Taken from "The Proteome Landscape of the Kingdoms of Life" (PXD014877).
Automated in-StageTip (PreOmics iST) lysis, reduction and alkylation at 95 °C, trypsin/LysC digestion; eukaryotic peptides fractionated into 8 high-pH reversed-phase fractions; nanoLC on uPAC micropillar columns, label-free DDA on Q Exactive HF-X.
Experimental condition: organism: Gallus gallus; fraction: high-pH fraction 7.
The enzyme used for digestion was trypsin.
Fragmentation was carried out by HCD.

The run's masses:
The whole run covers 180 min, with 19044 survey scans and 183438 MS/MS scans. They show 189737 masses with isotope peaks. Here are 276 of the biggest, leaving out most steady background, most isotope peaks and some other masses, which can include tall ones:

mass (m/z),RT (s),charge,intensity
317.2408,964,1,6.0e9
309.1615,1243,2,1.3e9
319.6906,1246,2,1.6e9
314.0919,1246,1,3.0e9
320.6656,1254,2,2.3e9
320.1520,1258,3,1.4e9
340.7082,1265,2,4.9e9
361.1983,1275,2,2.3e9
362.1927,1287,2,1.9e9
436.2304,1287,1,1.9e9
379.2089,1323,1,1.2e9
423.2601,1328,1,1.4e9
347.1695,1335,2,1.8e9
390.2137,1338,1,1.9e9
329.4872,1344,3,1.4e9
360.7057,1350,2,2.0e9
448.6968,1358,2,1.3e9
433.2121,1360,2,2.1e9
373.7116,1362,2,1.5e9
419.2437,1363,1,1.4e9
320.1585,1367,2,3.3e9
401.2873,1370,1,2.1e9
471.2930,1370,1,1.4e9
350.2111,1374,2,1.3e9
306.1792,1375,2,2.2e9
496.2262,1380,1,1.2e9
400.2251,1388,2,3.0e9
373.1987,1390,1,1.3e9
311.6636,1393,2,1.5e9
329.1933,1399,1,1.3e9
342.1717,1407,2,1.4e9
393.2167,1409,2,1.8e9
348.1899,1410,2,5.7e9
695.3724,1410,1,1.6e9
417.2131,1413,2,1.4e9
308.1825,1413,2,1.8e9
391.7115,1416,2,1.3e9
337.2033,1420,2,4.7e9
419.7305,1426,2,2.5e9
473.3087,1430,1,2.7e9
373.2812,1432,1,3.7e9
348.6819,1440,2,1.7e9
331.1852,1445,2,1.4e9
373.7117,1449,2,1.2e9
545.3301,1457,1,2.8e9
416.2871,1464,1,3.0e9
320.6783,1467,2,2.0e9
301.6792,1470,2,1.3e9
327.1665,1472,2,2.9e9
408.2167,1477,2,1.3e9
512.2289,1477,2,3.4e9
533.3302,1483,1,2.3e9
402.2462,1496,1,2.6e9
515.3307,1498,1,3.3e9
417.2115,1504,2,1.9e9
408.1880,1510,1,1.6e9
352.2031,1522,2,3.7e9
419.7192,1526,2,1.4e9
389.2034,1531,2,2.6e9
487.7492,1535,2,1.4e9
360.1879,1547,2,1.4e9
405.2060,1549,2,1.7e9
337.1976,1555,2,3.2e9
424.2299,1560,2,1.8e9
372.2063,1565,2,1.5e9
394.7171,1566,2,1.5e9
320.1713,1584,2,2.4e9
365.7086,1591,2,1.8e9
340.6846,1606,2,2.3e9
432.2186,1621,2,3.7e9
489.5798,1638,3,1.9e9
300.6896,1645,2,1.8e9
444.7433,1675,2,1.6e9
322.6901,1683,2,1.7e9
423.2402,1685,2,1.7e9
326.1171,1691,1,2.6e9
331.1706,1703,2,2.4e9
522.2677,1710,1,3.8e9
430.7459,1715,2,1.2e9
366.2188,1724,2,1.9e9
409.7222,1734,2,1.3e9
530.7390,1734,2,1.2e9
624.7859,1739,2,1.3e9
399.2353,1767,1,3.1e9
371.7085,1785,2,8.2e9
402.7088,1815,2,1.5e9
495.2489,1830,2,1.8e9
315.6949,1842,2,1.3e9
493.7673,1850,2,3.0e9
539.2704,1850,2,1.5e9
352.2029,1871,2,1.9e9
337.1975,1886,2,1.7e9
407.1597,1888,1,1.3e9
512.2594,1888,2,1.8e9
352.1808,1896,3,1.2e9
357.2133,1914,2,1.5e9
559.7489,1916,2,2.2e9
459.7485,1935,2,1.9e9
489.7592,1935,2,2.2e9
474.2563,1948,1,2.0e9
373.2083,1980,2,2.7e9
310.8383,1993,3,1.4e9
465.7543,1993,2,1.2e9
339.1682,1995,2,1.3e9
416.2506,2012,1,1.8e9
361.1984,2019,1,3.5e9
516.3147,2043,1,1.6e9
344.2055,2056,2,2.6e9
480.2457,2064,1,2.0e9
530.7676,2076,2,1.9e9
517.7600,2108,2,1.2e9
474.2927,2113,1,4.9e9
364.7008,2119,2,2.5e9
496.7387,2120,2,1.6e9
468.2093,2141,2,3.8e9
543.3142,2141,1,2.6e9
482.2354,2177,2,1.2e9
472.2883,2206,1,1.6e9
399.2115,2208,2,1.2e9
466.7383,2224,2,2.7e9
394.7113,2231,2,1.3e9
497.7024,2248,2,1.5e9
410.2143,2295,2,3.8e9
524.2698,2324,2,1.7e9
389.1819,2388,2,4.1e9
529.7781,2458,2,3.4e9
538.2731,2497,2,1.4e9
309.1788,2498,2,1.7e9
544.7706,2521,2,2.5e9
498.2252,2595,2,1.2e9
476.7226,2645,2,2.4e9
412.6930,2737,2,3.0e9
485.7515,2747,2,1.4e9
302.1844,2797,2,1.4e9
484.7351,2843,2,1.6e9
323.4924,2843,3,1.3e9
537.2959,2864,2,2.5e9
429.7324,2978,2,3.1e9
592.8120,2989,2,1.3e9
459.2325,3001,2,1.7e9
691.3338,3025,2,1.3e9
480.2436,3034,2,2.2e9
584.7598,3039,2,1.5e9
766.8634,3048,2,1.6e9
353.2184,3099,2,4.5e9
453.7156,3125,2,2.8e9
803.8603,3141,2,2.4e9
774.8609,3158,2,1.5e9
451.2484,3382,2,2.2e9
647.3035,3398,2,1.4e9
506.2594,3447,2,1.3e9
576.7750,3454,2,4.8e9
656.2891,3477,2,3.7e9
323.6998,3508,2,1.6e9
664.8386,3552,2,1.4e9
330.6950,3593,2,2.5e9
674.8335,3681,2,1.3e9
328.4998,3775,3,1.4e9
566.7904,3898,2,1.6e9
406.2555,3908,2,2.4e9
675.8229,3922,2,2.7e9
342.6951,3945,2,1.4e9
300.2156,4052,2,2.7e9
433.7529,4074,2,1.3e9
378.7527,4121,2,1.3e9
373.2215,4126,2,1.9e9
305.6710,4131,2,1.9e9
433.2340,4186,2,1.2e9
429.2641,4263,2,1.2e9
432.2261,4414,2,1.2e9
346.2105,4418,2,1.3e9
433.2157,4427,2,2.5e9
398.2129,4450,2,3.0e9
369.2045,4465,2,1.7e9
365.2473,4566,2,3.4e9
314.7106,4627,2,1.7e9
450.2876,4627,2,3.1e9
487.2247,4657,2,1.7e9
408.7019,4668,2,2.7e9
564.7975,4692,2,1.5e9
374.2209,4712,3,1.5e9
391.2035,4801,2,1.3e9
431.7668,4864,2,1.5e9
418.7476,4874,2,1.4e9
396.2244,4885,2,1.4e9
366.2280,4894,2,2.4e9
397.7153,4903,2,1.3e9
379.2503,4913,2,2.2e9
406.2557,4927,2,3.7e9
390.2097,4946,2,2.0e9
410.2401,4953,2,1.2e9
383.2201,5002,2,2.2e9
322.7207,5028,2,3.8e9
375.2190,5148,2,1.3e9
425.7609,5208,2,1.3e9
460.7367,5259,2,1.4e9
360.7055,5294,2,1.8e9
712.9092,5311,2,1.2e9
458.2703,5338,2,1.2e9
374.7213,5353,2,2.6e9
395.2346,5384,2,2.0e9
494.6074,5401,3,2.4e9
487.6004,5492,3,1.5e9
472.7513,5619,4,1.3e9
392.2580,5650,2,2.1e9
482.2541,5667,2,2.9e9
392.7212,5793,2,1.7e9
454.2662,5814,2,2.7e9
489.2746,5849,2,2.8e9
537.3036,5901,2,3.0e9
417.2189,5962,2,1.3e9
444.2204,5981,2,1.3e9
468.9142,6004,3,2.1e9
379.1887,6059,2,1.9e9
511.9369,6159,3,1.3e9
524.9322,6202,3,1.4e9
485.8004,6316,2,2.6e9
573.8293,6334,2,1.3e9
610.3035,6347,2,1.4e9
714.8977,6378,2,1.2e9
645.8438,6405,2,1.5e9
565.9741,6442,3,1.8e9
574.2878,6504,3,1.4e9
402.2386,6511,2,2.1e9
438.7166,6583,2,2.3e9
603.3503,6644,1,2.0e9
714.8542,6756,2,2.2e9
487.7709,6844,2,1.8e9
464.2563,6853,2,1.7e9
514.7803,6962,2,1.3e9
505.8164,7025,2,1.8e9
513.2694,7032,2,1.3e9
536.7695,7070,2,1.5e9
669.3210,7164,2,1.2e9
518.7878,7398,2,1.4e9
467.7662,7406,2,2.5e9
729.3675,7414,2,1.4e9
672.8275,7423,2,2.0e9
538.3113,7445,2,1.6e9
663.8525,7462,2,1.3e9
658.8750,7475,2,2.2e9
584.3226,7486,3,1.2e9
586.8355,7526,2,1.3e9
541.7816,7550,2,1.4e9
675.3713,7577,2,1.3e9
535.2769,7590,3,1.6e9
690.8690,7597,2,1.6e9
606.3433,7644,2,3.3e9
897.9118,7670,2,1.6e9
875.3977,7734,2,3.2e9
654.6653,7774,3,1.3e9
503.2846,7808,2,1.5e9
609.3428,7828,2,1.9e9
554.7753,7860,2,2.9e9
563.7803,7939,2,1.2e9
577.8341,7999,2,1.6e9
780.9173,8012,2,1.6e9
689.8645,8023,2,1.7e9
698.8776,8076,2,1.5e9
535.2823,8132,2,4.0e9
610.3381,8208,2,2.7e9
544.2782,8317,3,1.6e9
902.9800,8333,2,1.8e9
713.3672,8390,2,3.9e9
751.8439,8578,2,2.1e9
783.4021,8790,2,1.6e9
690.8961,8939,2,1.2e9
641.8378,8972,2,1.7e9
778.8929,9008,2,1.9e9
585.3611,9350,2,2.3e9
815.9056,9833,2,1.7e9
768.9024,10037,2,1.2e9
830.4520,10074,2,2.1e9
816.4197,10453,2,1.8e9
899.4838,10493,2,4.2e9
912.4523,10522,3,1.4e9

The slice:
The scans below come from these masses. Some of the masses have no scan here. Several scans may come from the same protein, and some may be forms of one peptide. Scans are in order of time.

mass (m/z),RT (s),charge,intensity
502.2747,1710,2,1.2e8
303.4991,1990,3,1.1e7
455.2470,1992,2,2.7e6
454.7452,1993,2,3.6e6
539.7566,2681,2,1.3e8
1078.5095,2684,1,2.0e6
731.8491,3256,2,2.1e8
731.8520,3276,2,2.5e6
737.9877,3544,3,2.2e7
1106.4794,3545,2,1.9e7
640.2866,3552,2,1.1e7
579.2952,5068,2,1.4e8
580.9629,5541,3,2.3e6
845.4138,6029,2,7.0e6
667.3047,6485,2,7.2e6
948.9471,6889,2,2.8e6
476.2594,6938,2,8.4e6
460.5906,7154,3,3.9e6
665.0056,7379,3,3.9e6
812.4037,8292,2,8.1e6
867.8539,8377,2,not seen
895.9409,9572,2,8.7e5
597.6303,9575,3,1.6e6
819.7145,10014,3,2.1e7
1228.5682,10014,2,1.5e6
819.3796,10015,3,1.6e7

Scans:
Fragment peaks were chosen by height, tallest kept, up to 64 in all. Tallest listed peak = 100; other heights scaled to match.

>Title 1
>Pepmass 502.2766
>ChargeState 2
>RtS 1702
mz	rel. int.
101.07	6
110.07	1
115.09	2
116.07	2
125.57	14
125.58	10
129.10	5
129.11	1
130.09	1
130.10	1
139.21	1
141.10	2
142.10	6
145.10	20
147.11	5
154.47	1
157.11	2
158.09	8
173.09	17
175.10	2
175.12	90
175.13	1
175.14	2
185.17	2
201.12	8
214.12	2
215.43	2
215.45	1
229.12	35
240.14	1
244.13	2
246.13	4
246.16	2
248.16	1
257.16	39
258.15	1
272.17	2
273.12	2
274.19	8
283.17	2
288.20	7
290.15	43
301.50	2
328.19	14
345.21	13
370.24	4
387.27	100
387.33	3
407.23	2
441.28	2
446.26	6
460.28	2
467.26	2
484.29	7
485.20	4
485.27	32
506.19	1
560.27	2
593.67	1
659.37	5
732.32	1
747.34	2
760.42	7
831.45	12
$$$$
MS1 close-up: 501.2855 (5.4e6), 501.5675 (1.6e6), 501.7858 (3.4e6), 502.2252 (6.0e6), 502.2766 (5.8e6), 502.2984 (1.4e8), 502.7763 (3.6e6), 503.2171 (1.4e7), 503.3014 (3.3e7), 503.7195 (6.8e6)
Ranked matches:
  TAATNVTPTK (very strong)
Ions assigned:
y1-H2O	129.10
y1-NH3	130.09
a2	145.10
y1	147.11
b2	173.09
b3	244.13
y2	248.16
y3-NH3	328.19
y3	345.21
y8-H2O++	407.23
y4	446.26
y6	659.37
y7	760.42
y8	831.45

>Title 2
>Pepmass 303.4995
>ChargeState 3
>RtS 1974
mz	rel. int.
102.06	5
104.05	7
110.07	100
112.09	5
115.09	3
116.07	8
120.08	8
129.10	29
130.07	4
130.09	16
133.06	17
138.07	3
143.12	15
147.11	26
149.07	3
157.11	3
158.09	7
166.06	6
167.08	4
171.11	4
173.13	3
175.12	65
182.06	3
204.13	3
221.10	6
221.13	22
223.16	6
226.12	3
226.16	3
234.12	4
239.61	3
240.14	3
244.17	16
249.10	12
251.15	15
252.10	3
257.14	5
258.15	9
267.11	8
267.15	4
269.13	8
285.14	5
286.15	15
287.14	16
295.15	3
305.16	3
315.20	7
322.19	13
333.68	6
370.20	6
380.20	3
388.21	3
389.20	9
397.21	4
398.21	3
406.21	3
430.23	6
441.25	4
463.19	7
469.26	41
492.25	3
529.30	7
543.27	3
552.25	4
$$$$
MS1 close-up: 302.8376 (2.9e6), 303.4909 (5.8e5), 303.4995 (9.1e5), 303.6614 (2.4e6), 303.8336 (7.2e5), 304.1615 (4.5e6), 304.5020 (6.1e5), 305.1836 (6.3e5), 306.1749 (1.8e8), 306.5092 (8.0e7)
Ranked matches:
  LEHVDAPK (very strong)
Ions assigned:
imm. E	102.06
imm. H	110.07
y1-H2O	129.10
y1-NH3	130.09
y1	147.11
y2-H2O	226.16
b4++	240.14
y2	244.17
y3	315.20
y6++	333.68
b3	380.20
y7-H2O++	389.20
y7++	398.21
y4	430.23
y5	529.30

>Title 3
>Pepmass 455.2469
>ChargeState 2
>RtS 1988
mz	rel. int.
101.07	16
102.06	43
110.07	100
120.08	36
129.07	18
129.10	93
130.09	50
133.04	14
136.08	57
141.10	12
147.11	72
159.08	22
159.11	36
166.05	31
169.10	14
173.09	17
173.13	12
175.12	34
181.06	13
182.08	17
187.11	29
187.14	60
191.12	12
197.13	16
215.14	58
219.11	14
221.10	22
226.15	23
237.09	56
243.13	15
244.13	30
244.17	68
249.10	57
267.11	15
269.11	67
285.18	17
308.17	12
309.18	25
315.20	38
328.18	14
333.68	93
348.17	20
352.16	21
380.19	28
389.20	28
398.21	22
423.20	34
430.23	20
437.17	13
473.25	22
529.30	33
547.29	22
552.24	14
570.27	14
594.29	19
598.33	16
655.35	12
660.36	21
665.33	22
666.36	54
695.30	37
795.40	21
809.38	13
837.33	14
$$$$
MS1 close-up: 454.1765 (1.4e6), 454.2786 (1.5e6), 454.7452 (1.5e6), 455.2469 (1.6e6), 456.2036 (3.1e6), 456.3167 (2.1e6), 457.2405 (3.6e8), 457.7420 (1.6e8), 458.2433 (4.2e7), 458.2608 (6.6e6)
Ranked matches:
  LEHVDAPK with an M+1 precursor (very strong)
Ions assigned:
imm. E	102.06
imm. H	110.07
y1-H2O	129.10
y1-NH3	130.09
y1	147.11
a2	215.14
y2-H2O	226.15
b2	243.13
y2	244.17
y3	315.20
y6++	333.68
internal HVD	352.16
b3	380.19
y7-H2O++	389.20
y7++	398.21
internal HVDA	423.20
y4	430.23
y5	529.30
b5	594.29
b6	665.33
y6	666.36
y7	795.40

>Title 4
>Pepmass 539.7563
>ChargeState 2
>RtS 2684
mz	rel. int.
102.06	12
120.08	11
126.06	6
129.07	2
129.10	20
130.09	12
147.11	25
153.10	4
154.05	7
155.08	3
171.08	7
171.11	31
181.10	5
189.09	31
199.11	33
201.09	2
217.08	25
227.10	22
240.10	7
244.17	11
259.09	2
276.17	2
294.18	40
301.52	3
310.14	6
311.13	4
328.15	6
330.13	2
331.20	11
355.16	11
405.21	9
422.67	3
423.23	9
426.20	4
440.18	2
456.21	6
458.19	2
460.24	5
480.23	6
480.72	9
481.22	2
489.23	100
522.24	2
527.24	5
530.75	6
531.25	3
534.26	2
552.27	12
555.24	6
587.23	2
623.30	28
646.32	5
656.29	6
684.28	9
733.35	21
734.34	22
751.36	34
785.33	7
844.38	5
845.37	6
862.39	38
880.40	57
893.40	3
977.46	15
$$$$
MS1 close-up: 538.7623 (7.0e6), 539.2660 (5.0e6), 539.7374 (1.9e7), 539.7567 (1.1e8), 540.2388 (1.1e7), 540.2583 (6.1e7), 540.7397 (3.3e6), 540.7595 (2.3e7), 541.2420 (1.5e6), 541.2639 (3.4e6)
Ranked matches:
  TPEQAEEFK (very strong)
Ions assigned:
imm. E	102.06
imm. F	120.08
y1-H2O	129.10
y1-NH3	130.09
y1	147.11
a2	171.11
b2-H2O	181.10
b2	199.11
internal AE	201.09
internal PE	227.10
internal EE	259.09
y2-H2O	276.17
y2	294.18
b3-H2O	310.14
b3	328.15
internal AEE	330.13
internal PEQ	355.16
y3-H2O	405.21
y3	423.23
internal PEQA	426.20
b4	456.21
internal EQAE	458.19
y8-H2O++	480.23
y8-NH3++	480.72
y8++	489.23
b5	527.24
parent-H2O++	530.75
parent-NH3++	531.25
y4-H2O	534.26
y4	552.27
internal PEQAE	555.24
y5	623.30
b6	656.29
internal PEQAEE	684.28
y6-H2O	733.35
y6-NH3	734.34
y6	751.36
b7	785.33
y7-H2O	862.39
y7	880.40
y8	977.46

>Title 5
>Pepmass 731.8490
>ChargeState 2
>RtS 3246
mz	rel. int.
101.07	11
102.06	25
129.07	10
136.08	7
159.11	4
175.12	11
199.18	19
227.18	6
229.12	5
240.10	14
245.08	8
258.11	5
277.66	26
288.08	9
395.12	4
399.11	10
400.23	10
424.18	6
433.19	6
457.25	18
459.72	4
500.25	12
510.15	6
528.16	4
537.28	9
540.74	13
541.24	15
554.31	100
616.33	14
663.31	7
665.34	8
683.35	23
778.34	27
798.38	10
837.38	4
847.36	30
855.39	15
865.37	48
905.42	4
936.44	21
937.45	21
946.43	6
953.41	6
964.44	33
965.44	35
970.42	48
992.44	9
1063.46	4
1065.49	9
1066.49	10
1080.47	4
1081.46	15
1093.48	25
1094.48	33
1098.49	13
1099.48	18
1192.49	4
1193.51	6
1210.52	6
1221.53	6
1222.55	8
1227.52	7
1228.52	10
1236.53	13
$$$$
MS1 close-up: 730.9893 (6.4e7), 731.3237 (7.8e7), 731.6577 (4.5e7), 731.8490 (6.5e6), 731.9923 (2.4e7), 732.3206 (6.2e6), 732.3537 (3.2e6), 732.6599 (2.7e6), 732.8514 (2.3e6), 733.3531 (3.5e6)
Ranked matches:
  IIDESSSDPSVADK (strong)
Ions assigned:
imm. E	102.06
a2	199.18
b2	227.18
y6	616.33
b8	847.36
y9	905.42
y12	1236.53

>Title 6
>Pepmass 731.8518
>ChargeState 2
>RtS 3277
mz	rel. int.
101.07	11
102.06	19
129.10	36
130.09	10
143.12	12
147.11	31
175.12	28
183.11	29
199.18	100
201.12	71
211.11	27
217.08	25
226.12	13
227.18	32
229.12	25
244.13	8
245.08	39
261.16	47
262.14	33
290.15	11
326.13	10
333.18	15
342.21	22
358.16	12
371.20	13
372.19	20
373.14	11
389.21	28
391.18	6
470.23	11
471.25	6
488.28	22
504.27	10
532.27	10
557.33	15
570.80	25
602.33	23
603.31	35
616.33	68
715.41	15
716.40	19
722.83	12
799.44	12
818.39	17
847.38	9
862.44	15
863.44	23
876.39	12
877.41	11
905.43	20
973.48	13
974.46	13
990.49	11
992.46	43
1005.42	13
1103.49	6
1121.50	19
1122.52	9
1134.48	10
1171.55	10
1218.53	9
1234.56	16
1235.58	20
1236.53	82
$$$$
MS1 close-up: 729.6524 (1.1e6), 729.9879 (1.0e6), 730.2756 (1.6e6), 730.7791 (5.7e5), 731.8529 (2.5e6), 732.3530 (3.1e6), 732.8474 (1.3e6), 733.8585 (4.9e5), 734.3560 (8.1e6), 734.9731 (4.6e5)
The same precursor as scan 5. Recurring here: that scan's b2, y6, y9 and y12.
Ranked matches:
  IIDESSSDPSVADK (very strong)
Ions assigned:
imm. E	102.06
y1-H2O	129.10
y1-NH3	130.09
y1	147.11
a2	199.18
b2	227.18
y2-H2O	244.13
y2	262.14
y3	333.18
b3	342.21
internal IDE	358.16
internal PSVAD	470.23
b4	471.25
y6	616.33
parent-H2O++	722.83
y8	818.39
b8	847.38
y9	905.43
y10-H2O	974.46
y10	992.46
y11-H2O	1103.49
y11	1121.50
y12-H2O	1218.53
y12	1236.53

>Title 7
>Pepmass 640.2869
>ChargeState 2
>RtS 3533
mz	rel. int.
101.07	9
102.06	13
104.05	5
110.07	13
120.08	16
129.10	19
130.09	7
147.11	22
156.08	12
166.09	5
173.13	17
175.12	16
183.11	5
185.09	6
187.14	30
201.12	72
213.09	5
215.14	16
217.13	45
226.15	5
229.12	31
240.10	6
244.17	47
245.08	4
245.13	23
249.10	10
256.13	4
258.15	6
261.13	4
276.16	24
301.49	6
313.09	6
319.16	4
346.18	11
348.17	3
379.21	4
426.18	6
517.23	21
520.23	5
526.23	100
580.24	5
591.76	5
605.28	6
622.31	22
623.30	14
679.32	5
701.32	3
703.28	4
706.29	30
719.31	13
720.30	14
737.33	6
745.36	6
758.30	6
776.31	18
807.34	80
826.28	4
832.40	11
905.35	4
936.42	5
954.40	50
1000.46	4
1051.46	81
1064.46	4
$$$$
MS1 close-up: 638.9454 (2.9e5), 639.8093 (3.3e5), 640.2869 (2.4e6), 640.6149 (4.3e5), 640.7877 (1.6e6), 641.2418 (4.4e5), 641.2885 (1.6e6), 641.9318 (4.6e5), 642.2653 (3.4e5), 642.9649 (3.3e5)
Ranked matches:
  VEPFTGEEDEK (very strong)
Ions assigned:
imm. E	102.06
imm. F	120.08
y1-H2O	129.10
y1-NH3	130.09
y1	147.11
a2	201.12
internal PF-CO	217.13
b2	229.12
internal ED	245.08
internal PF	245.13
y2-H2O	258.15
y2	276.16
internal PFT	346.18
y9-H2O++	517.23
y4	520.23
y9++	526.23
y6	706.29
y7	807.34
y8	954.40
y9	1051.46

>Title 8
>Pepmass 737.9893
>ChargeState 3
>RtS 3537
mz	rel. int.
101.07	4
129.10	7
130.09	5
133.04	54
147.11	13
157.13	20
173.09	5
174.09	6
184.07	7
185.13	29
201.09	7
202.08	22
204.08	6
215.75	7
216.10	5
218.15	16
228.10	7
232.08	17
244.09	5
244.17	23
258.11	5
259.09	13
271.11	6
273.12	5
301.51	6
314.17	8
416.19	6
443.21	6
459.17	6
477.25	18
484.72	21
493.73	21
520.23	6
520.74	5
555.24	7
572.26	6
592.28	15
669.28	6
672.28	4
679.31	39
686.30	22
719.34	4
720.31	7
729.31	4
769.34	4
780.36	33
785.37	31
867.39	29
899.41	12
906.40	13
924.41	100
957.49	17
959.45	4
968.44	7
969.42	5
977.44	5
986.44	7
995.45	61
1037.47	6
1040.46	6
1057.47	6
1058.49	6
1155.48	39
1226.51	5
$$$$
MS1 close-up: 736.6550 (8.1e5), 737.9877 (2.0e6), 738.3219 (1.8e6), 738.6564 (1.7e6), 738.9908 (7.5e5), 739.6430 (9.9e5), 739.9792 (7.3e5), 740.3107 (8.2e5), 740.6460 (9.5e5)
Ranked matches:
  IAEEENVNSAC(cam)AGSTSDC(cam)VAK (very strong)
Ions assigned:
y1-H2O	129.10
y1-NH3	130.09
imm. C(cam)	133.04
y1	147.11
a2	157.13
internal AE-CO	173.09
internal NS-CO	174.09
internal NS-H2O	184.07
b2	185.13
internal AE	201.09
internal NS	202.08
internal AC(cam)-CO	204.08
internal AGS	216.10
y2	218.15
internal AC(cam)	232.08
internal EN	244.09
internal EE	259.09
internal NSA	273.12
b3	314.17
b4	443.21
internal AEEE	459.17
y4	477.25
b5	572.26
y5	592.28
b6-NH3	669.28
y6	679.31
b6	686.30
y7	780.36
b7	785.37
y8	867.39
b8	899.41
y9-H2O	906.40
y9	924.41
b9-H2O	968.44
b9-NH3	969.42
y10-H2O	977.44
b9	986.44
y10	995.45
b10-NH3	1040.46
b10	1057.47
y11	1155.48
y12	1226.51

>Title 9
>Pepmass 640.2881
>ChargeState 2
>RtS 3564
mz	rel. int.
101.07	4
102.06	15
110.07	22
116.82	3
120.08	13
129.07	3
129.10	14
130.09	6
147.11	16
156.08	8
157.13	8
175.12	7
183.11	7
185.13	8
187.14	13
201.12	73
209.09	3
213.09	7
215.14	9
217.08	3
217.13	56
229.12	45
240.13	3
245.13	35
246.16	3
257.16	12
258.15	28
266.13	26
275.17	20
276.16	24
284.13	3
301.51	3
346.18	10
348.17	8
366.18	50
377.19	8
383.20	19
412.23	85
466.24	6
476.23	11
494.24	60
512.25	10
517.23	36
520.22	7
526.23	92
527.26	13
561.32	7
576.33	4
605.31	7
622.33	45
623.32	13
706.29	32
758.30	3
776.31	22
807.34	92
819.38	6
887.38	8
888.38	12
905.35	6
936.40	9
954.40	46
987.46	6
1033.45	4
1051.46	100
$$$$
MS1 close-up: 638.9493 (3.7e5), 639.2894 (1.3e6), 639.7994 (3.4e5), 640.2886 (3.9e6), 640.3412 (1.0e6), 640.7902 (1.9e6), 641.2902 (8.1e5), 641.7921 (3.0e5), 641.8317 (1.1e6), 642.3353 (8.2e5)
Same precursor as scan 7. Recurring here: that scan's y1, y2, y4, y6, y7, y8, y9 and y9++.
Ranked matches:
  VEPFTGEEDEK (very strong)
Ions assigned:
imm. E	102.06
imm. F	120.08
y1-H2O	129.10
y1-NH3	130.09
y1	147.11
a2	201.12
internal PF-CO	217.13
b2	229.12
internal PF	245.13
y2-H2O	258.15
y2	276.16
internal PFT	346.18
y9-H2O++	517.23
y4	520.22
y9++	526.23
y6	706.29
y7	807.34
y8-H2O	936.40
y8	954.40
y9-H2O	1033.45
y9	1051.46

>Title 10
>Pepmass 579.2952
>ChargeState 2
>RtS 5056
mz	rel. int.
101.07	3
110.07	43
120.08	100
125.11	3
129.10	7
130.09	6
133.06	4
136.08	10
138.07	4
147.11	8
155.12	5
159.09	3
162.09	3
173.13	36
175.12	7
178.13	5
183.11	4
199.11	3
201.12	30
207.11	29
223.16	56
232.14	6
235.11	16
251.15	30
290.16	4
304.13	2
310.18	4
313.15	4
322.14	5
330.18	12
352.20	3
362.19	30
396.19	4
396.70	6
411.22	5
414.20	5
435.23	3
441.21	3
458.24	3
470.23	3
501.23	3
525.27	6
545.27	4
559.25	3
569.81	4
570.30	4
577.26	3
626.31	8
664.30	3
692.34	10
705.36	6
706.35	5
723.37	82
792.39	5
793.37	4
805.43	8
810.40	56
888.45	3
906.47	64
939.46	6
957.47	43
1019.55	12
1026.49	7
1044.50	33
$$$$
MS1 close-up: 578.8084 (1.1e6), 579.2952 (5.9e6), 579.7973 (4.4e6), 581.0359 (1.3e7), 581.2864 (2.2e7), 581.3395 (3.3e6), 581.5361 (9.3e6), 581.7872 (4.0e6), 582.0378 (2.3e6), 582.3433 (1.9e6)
Ranked matches:
  LSFSPTNTYK (very strong)
Ions assigned:
imm. F	120.08
y1-H2O	129.10
y1-NH3	130.09
imm. Y	136.08
y1	147.11
a2	173.13
b2-H2O	183.11
internal PT	199.11
b2	201.12
internal SF-CO	207.11
internal SF	235.11
internal SFS-H2O	304.13
y2	310.18
internal PTN	313.15
internal SFS	322.14
b3-H2O	330.18
y6++	362.19
y7-H2O++	396.70
y3	411.22
internal PTNT	414.20
b4	435.23
y8-H2O++	470.23
y4	525.27
internal PTNTY	577.26
y5	626.31
y6-H2O	705.36
y6-NH3	706.35
y6	723.37
y7-H2O	792.39
y7-NH3	793.37
y7	810.40
y8-H2O	939.46
y8	957.47
y9-H2O	1026.49
y9	1044.50

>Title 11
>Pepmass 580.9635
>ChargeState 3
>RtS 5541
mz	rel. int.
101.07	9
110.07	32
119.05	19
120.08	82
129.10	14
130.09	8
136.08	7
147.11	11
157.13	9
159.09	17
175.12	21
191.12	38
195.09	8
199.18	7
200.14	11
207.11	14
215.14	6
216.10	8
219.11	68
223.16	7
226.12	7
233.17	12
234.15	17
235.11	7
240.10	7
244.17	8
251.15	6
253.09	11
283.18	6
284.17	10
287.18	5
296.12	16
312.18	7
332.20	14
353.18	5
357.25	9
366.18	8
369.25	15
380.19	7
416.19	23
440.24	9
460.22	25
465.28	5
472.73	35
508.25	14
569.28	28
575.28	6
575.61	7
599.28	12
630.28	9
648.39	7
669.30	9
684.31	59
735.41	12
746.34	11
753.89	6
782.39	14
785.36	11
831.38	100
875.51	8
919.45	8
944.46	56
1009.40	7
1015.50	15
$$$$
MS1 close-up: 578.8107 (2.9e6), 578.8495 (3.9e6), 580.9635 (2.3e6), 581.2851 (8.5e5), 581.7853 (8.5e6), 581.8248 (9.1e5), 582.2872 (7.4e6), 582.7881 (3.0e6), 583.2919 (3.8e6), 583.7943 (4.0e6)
Ranked matches:
  FSPK(cam)TLPQWAEDHK (very weak)
Ions assigned:
imm. Q	101.07
imm. H	110.07
imm. F	120.08
y1-H2O	129.10
y1-NH3	130.09
y1	147.11
imm. W	159.09
a2	207.11
b2	235.11
y2	284.17
parent-NH3+++	575.28
parent-NH3+++ M+1	575.61
y5	599.28
y12++	753.89
y6	785.36

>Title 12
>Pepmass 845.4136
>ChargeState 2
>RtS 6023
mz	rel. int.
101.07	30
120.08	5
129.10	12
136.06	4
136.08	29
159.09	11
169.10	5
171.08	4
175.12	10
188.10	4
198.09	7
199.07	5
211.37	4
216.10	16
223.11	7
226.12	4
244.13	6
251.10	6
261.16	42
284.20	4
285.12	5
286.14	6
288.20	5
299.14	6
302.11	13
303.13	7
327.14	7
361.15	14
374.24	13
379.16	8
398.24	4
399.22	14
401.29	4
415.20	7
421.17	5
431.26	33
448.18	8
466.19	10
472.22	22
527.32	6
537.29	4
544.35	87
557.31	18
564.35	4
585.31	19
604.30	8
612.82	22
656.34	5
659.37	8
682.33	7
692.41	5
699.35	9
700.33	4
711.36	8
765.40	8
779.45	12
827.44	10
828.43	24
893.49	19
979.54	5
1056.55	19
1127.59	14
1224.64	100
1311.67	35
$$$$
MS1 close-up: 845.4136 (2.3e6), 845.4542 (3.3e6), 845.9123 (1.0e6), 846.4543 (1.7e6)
Ranked matches:
  YSQSPAYNSQYLLR (very strong)
Ions assigned:
imm. Q	101.07
imm. Y	136.08
internal PA	169.10
y1	175.12
internal SQ-CO	188.10
internal SQ-H2O	198.09
internal SQ	216.10
a2	223.11
b2	251.10
internal SQS-H2O	285.12
y2	288.20
internal SQS	303.13
b3-H2O	361.15
b3	379.16
y3	401.29
b4-H2O	448.18
b4	466.19
y4	564.35
y10-NH3++	604.30
y10++	612.82
y11++	656.34
y5	692.41
y12-H2O++	711.36
y6	779.45
y7	893.49
y8	1056.55
y9	1127.59
y10	1224.64
y11	1311.67

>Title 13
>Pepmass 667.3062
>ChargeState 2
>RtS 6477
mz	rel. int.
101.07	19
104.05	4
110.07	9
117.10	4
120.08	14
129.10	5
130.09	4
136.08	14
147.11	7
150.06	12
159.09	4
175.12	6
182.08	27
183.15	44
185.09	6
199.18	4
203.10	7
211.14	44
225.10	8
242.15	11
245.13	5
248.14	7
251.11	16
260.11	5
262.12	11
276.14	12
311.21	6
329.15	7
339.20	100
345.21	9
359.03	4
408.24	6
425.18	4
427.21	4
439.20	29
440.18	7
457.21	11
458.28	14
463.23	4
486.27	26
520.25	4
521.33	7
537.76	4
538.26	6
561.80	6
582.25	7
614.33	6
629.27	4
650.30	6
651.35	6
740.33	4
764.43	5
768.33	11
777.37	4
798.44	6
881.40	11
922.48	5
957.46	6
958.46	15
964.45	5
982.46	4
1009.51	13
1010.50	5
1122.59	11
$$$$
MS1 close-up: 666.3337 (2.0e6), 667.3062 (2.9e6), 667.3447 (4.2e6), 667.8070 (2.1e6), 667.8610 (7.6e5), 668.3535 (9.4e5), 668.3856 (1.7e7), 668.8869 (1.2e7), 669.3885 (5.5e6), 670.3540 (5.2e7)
Ranked matches:
  VC(cam)ANHWITTTM (strong)
Ions assigned:
imm. M	104.05
imm. H	110.07
y1	150.06
imm. W	159.09
y2	251.11
b2	260.11
y9++	537.76
b5	582.25
a6	740.33
b6	768.33
b7	881.40
b8-H2O	964.45
b8	982.46

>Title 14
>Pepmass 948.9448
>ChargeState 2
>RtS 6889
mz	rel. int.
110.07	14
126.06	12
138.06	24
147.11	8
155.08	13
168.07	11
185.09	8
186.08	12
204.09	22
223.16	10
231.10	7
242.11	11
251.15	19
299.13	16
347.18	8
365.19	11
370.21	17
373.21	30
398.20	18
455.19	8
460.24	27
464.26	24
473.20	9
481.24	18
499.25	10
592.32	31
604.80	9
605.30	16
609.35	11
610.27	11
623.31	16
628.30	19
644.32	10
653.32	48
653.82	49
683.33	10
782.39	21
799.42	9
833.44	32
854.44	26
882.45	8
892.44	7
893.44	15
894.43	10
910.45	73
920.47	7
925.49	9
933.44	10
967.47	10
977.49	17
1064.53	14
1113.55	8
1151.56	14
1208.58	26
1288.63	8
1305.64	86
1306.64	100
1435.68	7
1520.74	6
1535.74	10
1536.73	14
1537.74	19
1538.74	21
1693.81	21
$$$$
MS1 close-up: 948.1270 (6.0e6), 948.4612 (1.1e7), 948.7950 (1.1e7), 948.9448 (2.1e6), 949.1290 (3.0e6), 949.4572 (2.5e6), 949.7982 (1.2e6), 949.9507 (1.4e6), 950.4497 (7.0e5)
Ranked matches: none found

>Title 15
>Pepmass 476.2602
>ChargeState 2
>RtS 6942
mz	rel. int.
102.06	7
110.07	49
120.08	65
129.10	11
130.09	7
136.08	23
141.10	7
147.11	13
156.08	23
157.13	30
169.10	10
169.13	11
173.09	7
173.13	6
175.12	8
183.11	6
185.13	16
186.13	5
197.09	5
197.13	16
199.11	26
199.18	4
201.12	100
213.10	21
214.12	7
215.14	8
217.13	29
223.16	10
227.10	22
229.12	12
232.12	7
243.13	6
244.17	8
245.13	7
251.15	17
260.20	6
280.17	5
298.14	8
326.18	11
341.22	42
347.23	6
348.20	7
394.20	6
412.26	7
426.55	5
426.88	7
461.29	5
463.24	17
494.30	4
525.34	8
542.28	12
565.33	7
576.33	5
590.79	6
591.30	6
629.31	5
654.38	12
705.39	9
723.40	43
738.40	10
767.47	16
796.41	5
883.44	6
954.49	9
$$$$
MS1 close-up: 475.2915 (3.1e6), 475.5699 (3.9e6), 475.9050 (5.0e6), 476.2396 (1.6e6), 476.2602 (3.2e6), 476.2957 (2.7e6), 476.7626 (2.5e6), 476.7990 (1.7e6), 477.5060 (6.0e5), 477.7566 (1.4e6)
Ranked matches:
  DLGTAFSLK (very strong)
Ions assigned:
imm. F	120.08
y1-H2O	129.10
y1-NH3	130.09
y1	147.11
a2	201.12
b2	229.12
y2	260.20
y3	347.23
y4	494.30
y5	565.33
y7-H2O	705.39
y7	723.40

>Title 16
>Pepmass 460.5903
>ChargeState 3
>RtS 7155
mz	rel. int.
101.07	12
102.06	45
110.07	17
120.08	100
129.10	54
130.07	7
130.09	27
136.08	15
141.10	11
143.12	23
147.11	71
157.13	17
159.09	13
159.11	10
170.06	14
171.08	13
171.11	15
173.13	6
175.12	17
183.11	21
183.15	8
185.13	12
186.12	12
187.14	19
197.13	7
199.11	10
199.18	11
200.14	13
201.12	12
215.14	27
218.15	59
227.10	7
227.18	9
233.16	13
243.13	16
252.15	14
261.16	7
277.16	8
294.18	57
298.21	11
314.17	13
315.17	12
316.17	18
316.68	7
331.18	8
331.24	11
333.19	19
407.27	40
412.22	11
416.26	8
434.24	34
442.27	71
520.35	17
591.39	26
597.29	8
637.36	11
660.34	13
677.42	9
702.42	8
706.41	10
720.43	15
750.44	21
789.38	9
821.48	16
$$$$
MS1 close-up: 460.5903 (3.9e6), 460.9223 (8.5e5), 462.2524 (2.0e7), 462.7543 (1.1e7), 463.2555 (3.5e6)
Ranked matches:
  FK(cam)TPEEAILFK (moderate)
  (cam)-FKTPEEAILFK (very weak)
Too few site-determining ions to place the modification firmly.
Ions assigned, taking the likeliest candidate:
imm. E	102.06
imm. F	120.08
y1-H2O	129.10
y1-NH3	130.09
y1	147.11
y2-NH3	277.16
y2	294.18
internal AIL	298.21
internal EAI	314.17
b2-NH3	316.17
b2	333.19
y3	407.27
b3	434.24
y4	520.35
y5	591.39
b5	660.34
y6-H2O	702.42
y6	720.43
b6	789.38

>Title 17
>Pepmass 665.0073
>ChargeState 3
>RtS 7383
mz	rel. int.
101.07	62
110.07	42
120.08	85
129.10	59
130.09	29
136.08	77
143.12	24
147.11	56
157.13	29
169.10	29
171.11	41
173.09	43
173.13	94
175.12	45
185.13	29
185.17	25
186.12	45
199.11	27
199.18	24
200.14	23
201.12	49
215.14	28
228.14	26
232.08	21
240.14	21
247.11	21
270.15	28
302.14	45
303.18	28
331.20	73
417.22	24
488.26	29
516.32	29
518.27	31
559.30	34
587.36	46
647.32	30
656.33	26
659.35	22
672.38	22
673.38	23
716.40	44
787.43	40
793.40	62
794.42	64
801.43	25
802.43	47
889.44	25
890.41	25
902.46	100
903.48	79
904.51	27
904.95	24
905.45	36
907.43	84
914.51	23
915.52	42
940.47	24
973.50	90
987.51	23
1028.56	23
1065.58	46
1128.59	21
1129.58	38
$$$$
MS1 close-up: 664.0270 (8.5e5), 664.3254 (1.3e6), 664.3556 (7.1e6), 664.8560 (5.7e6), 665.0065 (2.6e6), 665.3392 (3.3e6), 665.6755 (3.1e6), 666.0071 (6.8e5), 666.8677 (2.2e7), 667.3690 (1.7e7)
Ranked matches:
  TPAFTFQNLADAEAK(cam)PSK (strong)
Ions assigned:
imm. Q	101.07
imm. F	120.08
y1-H2O	129.10
y1-NH3	130.09
y1	147.11
a2	171.11
b2	199.11
b3	270.15
y3	331.20
b4	417.22
y4	516.32
b5	518.27
y5	587.36
b6-H2O	647.32
y12-NH3++	656.33
y6	716.40
y7	787.43
b7	793.40
y16-NH3++	889.44
b8-NH3	890.41
y8	902.46
b8	907.43
y9	973.50

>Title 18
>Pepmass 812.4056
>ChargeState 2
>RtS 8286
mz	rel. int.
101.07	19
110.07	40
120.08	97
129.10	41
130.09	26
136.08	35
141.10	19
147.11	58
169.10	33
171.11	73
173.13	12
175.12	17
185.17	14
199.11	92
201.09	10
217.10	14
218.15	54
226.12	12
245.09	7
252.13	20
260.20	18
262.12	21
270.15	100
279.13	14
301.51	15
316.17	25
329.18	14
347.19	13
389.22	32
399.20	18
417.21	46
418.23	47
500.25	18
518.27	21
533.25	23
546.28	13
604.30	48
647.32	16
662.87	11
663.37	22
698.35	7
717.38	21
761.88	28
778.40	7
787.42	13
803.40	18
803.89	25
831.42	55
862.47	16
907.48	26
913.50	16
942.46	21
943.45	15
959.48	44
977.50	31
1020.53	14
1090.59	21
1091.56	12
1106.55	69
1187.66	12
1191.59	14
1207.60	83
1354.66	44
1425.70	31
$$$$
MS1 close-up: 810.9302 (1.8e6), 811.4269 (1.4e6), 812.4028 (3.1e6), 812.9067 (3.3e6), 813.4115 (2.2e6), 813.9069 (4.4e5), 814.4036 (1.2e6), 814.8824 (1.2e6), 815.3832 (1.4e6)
Compared with scan 17, the neutral mass is about 369.20 Da lighter. The peaks in common include scan 17's b2, b3, b4, b5 and y1. Shifted by that mass: scan 17's y5 to 218.15 (y2 here), y6 to 347.19 (y3 here), y7 to 418.23 (y4 here), y8 to 533.25 (y5 here), y9 to 604.30 (y6 here).
Ranked matches:
  TPAFTFQNLADAEAK (very strong)
Ions assigned:
imm. Q	101.07
imm. F	120.08
y1-H2O	129.10
y1-NH3	130.09
internal PA-CO	141.10
y1	147.11
internal PA	169.10
a2	171.11
b2	199.11
internal AE	201.09
y2	218.15
b3-H2O	252.13
b3	270.15
internal PAF	316.17
y3-H2O	329.18
y3	347.19
a4	389.22
b4-H2O	399.20
b4	417.21
y4	418.23
b5-H2O	500.25
b5	518.27
y5	533.25
y6	604.30
b6-H2O	647.32
y7	717.38
y14++	761.88
parent-H2O++	803.40
parent-NH3++	803.89
y8	831.42
y9-NH3	942.46
y9	959.48
b9	1020.53
b10	1091.56
y10	1106.55
y11	1207.60
y12	1354.66
y13	1425.70

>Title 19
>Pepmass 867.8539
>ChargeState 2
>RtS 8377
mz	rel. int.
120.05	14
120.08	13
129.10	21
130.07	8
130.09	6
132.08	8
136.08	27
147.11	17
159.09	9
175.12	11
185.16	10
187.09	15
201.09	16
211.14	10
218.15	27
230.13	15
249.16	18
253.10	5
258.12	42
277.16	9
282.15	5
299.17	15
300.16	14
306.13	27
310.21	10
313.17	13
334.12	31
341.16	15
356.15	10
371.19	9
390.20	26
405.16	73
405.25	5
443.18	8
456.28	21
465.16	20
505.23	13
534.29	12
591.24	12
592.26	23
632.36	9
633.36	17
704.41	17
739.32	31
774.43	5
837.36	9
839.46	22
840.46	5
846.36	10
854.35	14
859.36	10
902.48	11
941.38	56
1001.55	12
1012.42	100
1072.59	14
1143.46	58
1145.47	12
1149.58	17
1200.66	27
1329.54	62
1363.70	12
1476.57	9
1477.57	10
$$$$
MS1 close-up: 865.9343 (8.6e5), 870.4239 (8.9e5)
Ranked matches:
  AWM(ox)WMASDFSDGDAK with an M+1 precursor (very strong)
Ions assigned:
imm. F	120.08
y1-H2O	129.10
y1-NH3	130.09
y1	147.11
imm. W	159.09
y2	218.15
a2	230.13
b2	258.12
internal WM(ox)-CO	306.13
internal WM(ox)	334.12
b3-CH4SO	341.16
y4	390.20
b3	405.16
internal M(ox)WM	465.16
y5	505.23
b4	591.24
y6	592.26
y7	739.32
y8	854.35
y9	941.38
y10	1012.42
y11	1143.46
y12	1329.54
y13	1476.57
y13 M+1	1477.57

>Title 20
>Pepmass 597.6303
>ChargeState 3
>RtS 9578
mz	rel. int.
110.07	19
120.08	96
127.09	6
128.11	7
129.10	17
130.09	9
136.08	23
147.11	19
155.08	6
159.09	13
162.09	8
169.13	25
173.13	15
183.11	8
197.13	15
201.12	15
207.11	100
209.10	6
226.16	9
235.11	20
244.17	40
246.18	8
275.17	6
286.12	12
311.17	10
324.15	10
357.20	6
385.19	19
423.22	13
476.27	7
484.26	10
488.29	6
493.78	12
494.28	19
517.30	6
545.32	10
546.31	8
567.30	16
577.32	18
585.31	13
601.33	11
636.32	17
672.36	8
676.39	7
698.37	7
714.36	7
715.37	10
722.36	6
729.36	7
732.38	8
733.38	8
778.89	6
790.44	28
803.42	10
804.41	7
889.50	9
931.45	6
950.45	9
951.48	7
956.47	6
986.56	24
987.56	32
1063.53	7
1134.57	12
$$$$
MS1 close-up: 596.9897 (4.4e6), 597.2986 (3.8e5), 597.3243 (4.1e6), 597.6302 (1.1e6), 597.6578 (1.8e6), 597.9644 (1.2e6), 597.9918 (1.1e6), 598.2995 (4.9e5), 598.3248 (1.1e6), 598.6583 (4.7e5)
Ranked matches:
  SFVWHALDYADELPK (very strong)
Ions assigned:
imm. H	110.07
imm. F	120.08
y1-H2O	129.10
y1-NH3	130.09
imm. Y	136.08
y1	147.11
imm. W	159.09
a2	207.11
internal HA	209.10
y2-H2O	226.16
b2	235.11
y2	244.17
internal WH	324.15
internal VWH	423.22
y5	601.33
y11++	636.32
y6	672.36
y12++	729.36
y13++	778.89
y8	950.45
b8	956.47
y9	1063.53
y10	1134.57

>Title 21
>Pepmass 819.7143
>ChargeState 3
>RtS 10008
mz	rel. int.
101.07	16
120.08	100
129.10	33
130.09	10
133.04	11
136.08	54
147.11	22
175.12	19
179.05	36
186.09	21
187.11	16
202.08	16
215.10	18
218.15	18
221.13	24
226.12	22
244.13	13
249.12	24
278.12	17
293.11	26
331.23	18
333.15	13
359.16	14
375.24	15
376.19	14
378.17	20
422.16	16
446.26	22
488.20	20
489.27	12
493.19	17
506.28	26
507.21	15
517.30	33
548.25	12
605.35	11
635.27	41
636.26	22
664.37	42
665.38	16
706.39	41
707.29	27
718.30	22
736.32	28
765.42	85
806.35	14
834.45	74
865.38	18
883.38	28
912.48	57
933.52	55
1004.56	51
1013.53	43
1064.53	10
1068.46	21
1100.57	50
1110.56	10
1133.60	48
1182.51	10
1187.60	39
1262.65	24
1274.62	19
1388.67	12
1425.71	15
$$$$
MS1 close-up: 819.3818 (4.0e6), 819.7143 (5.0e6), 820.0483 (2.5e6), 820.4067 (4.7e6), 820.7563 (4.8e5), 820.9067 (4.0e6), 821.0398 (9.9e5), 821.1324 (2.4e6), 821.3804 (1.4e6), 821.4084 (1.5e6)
Ranked matches:
  DKDEFTFGQNSSSTFTFADLAK with an M+1 precursor (very strong)
Ions assigned:
imm. Q	101.07
imm. F	120.08
y1-H2O	129.10
y1-NH3	130.09
y1	147.11
internal GQ	186.09
internal NS	202.08
y2	218.15
internal FT-CO	221.13
b2-H2O	226.12
b2	244.13
internal FT	249.12
y3	331.23
b3	359.16
internal EFT	378.17
y4	446.26
b4	488.20
y5	517.30
b5	635.27
y6	664.37
b6-H2O	718.30
b6	736.32
y7	765.42
b7-H2O	865.38
b7	883.38
y8	912.48
y9	1013.53
b9	1068.46
y10	1100.57
b10	1182.51
y11	1187.60
y12	1274.62
y13	1388.67

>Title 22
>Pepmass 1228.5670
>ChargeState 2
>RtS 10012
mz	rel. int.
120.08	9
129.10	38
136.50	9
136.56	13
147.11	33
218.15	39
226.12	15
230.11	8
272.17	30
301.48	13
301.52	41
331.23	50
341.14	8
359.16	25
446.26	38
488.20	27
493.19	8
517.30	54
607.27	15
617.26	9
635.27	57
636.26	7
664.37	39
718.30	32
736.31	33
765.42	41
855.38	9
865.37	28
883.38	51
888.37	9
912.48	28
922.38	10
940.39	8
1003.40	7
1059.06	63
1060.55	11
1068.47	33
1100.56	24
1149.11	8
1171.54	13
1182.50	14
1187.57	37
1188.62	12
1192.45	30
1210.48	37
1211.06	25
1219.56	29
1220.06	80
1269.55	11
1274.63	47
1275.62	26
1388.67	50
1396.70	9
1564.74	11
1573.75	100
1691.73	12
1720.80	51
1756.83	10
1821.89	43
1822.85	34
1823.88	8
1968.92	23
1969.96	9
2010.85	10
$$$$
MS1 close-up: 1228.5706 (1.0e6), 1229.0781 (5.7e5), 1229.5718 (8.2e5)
Ranked matches:
  DKDEFTFGQNSSSTFTFADLAK (very strong)
Ions assigned:
imm. F	120.08
y1-H2O	129.10
y1	147.11
y2	218.15
b2-H2O	226.12
y3	331.23
b3-H2O	341.14
b3	359.16
y4	446.26
b4	488.20
internal DEFT	493.19
y5	517.30
a5	607.27
b5-H2O	617.26
b5	635.27
y6	664.37
b6-H2O	718.30
b6	736.31
y7	765.42
b7-H2O	865.37
b7	883.38
b16-NH3++	888.37
y8	912.48
b8-H2O	922.38
b8	940.39
b9	1068.47
y10	1100.56
b10	1182.50
y11	1187.57
parent-H2O++	1219.56
parent-NH3++	1220.06
b11	1269.55
y12	1274.63
y13	1388.67
y15	1573.75
b15	1691.73
y16	1720.80
y17	1821.89
y18	1968.92
b18	2010.85

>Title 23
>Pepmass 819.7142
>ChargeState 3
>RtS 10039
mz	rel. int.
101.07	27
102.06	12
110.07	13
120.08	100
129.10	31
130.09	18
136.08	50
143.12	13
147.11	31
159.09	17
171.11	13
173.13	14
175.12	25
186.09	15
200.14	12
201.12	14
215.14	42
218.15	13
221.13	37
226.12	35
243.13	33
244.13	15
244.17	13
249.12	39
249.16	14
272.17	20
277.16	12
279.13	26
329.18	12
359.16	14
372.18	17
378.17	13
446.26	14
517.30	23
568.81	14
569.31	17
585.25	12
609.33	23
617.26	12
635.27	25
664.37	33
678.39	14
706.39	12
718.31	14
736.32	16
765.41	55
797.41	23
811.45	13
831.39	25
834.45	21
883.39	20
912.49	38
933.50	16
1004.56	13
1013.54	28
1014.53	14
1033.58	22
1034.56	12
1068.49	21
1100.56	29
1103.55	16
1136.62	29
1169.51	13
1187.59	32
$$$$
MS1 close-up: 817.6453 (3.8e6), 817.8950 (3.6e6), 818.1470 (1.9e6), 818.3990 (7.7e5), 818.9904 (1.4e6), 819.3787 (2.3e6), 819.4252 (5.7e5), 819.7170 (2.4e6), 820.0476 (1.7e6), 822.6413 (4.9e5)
Ranked matches:
  DKDEFTFGQNSSSTFTFADLAK with an M+1 precursor (very strong)
Ions assigned:
imm. Q	101.07
imm. E	102.06
imm. F	120.08
y1-H2O	129.10
y1-NH3	130.09
y1	147.11
internal GQ	186.09
y2-H2O	200.14
y2-NH3	201.12
y2	218.15
internal FT-CO	221.13
b2-H2O	226.12
b2	244.13
internal FT	249.12
b3	359.16
internal EFT	378.17
y4	446.26
y5	517.30
b5-H2O	617.26
b5	635.27
y6	664.37
b6-H2O	718.31
b6	736.32
y7	765.41
b7	883.39
y8	912.49
y9	1013.54
y10	1100.56
y11	1187.59

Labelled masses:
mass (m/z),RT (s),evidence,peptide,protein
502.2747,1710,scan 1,TAATNVTPTK,E3 SUMO-protein ligase RanBP2 (A0A8V0YKW9)
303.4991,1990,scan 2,LEHVDAPK,E3 SUMO-protein ligase RanBP2 (A0A8V0YKW9)
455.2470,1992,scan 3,LEHVDAPK with an M+1 precursor,E3 SUMO-protein ligase RanBP2 (A0A8V0YKW9)
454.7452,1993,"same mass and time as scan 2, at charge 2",LEHVDAPK,E3 SUMO-protein ligase RanBP2 (A0A8V0YKW9)
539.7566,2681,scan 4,TPEQAEEFK,E3 SUMO-protein ligase RanBP2 (A0A8V0YKW9)
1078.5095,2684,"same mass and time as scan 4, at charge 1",TPEQAEEFK,E3 SUMO-protein ligase RanBP2 (A0A8V0YKW9)
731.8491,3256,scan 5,IIDESSSDPSVADK,E3 SUMO-protein ligase RanBP2 (A0A8V0YKW9)
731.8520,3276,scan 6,IIDESSSDPSVADK,E3 SUMO-protein ligase RanBP2 (A0A8V0YKW9)
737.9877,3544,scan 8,IAEEENVNSAC(cam)AGSTSDC(cam)VAK,E3 SUMO-protein ligase RanBP2 (A0A8V0YKW9)
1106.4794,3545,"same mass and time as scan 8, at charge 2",IAEEENVNSAC(cam)AGSTSDC(cam)VAK,E3 SUMO-protein ligase RanBP2 (A0A8V0YKW9)
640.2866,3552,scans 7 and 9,VEPFTGEEDEK,E3 SUMO-protein ligase RanBP2 (A0A8V0YKW9)
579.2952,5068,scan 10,LSFSPTNTYK,E3 SUMO-protein ligase RanBP2 (A0A8V0YKW9)
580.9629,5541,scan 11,FSPK(cam)TLPQWAEDHK (only a guess),"E3 SUMO-protein ligase RanBP2 (A0A8V0YKW9), if the peptide is right"
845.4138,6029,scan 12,YSQSPAYNSQYLLR,E3 SUMO-protein ligase RanBP2 (A0A8V0YKW9) (or a close relative)
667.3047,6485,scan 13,VC(cam)ANHWITTTM,E3 SUMO-protein ligase RanBP2 (A0A8V0YKW9) (or a close relative)
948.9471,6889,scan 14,unassigned,-
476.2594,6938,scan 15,DLGTAFSLK,E3 SUMO-protein ligase RanBP2 (A0A8V0YKW9)
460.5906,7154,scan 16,FK(cam)TPEEAILFK (uncertain),"E3 SUMO-protein ligase RanBP2 (A0A8V0YKW9), if the peptide is right"
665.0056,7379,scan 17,TPAFTFQNLADAEAK(cam)PSK,E3 SUMO-protein ligase RanBP2 (A0A8V0YKW9)
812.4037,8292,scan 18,TPAFTFQNLADAEAK,E3 SUMO-protein ligase RanBP2 (A0A8V0YKW9)
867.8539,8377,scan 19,AWM(ox)WMASDFSDGDAK with an M+1 precursor,E3 SUMO-protein ligase RanBP2 (A0A8V0YKW9)
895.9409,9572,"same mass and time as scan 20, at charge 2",SFVWHALDYADELPK,E3 SUMO-protein ligase RanBP2 (A0A8V0YKW9)
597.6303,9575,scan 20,SFVWHALDYADELPK,E3 SUMO-protein ligase RanBP2 (A0A8V0YKW9)
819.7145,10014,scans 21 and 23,DKDEFTFGQNSSSTFTFADLAK with an M+1 precursor,E3 SUMO-protein ligase RanBP2 (A0A8V0YKW9)
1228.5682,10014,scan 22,DKDEFTFGQNSSSTFTFADLAK,E3 SUMO-protein ligase RanBP2 (A0A8V0YKW9)
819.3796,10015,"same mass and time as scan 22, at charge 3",DKDEFTFGQNSSSTFTFADLAK,E3 SUMO-protein ligase RanBP2 (A0A8V0YKW9)

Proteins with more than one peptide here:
- Scans 1, 2, 3, 4, 5, 6, 7, 8, 9, 10, 12, 13, 15, 17, 18, 19, 20, 21, 22 and 23: 15 peptides of E3 SUMO-protein ligase RanBP2 (LOC776067, A0A8V0YKW9). These scans cover residues 722-735, 786-795, 879-902, 1257-1271, 1493-1500, 1505-1513, 1658-1675, 1742-1763, 1835-1845, 1895-1905, 1916-1930, 1940-1948 and 2003-2023 of its 3054 residues. 2 of the peptides could also come from a close relative. Scans 11 and 16 may belong here too.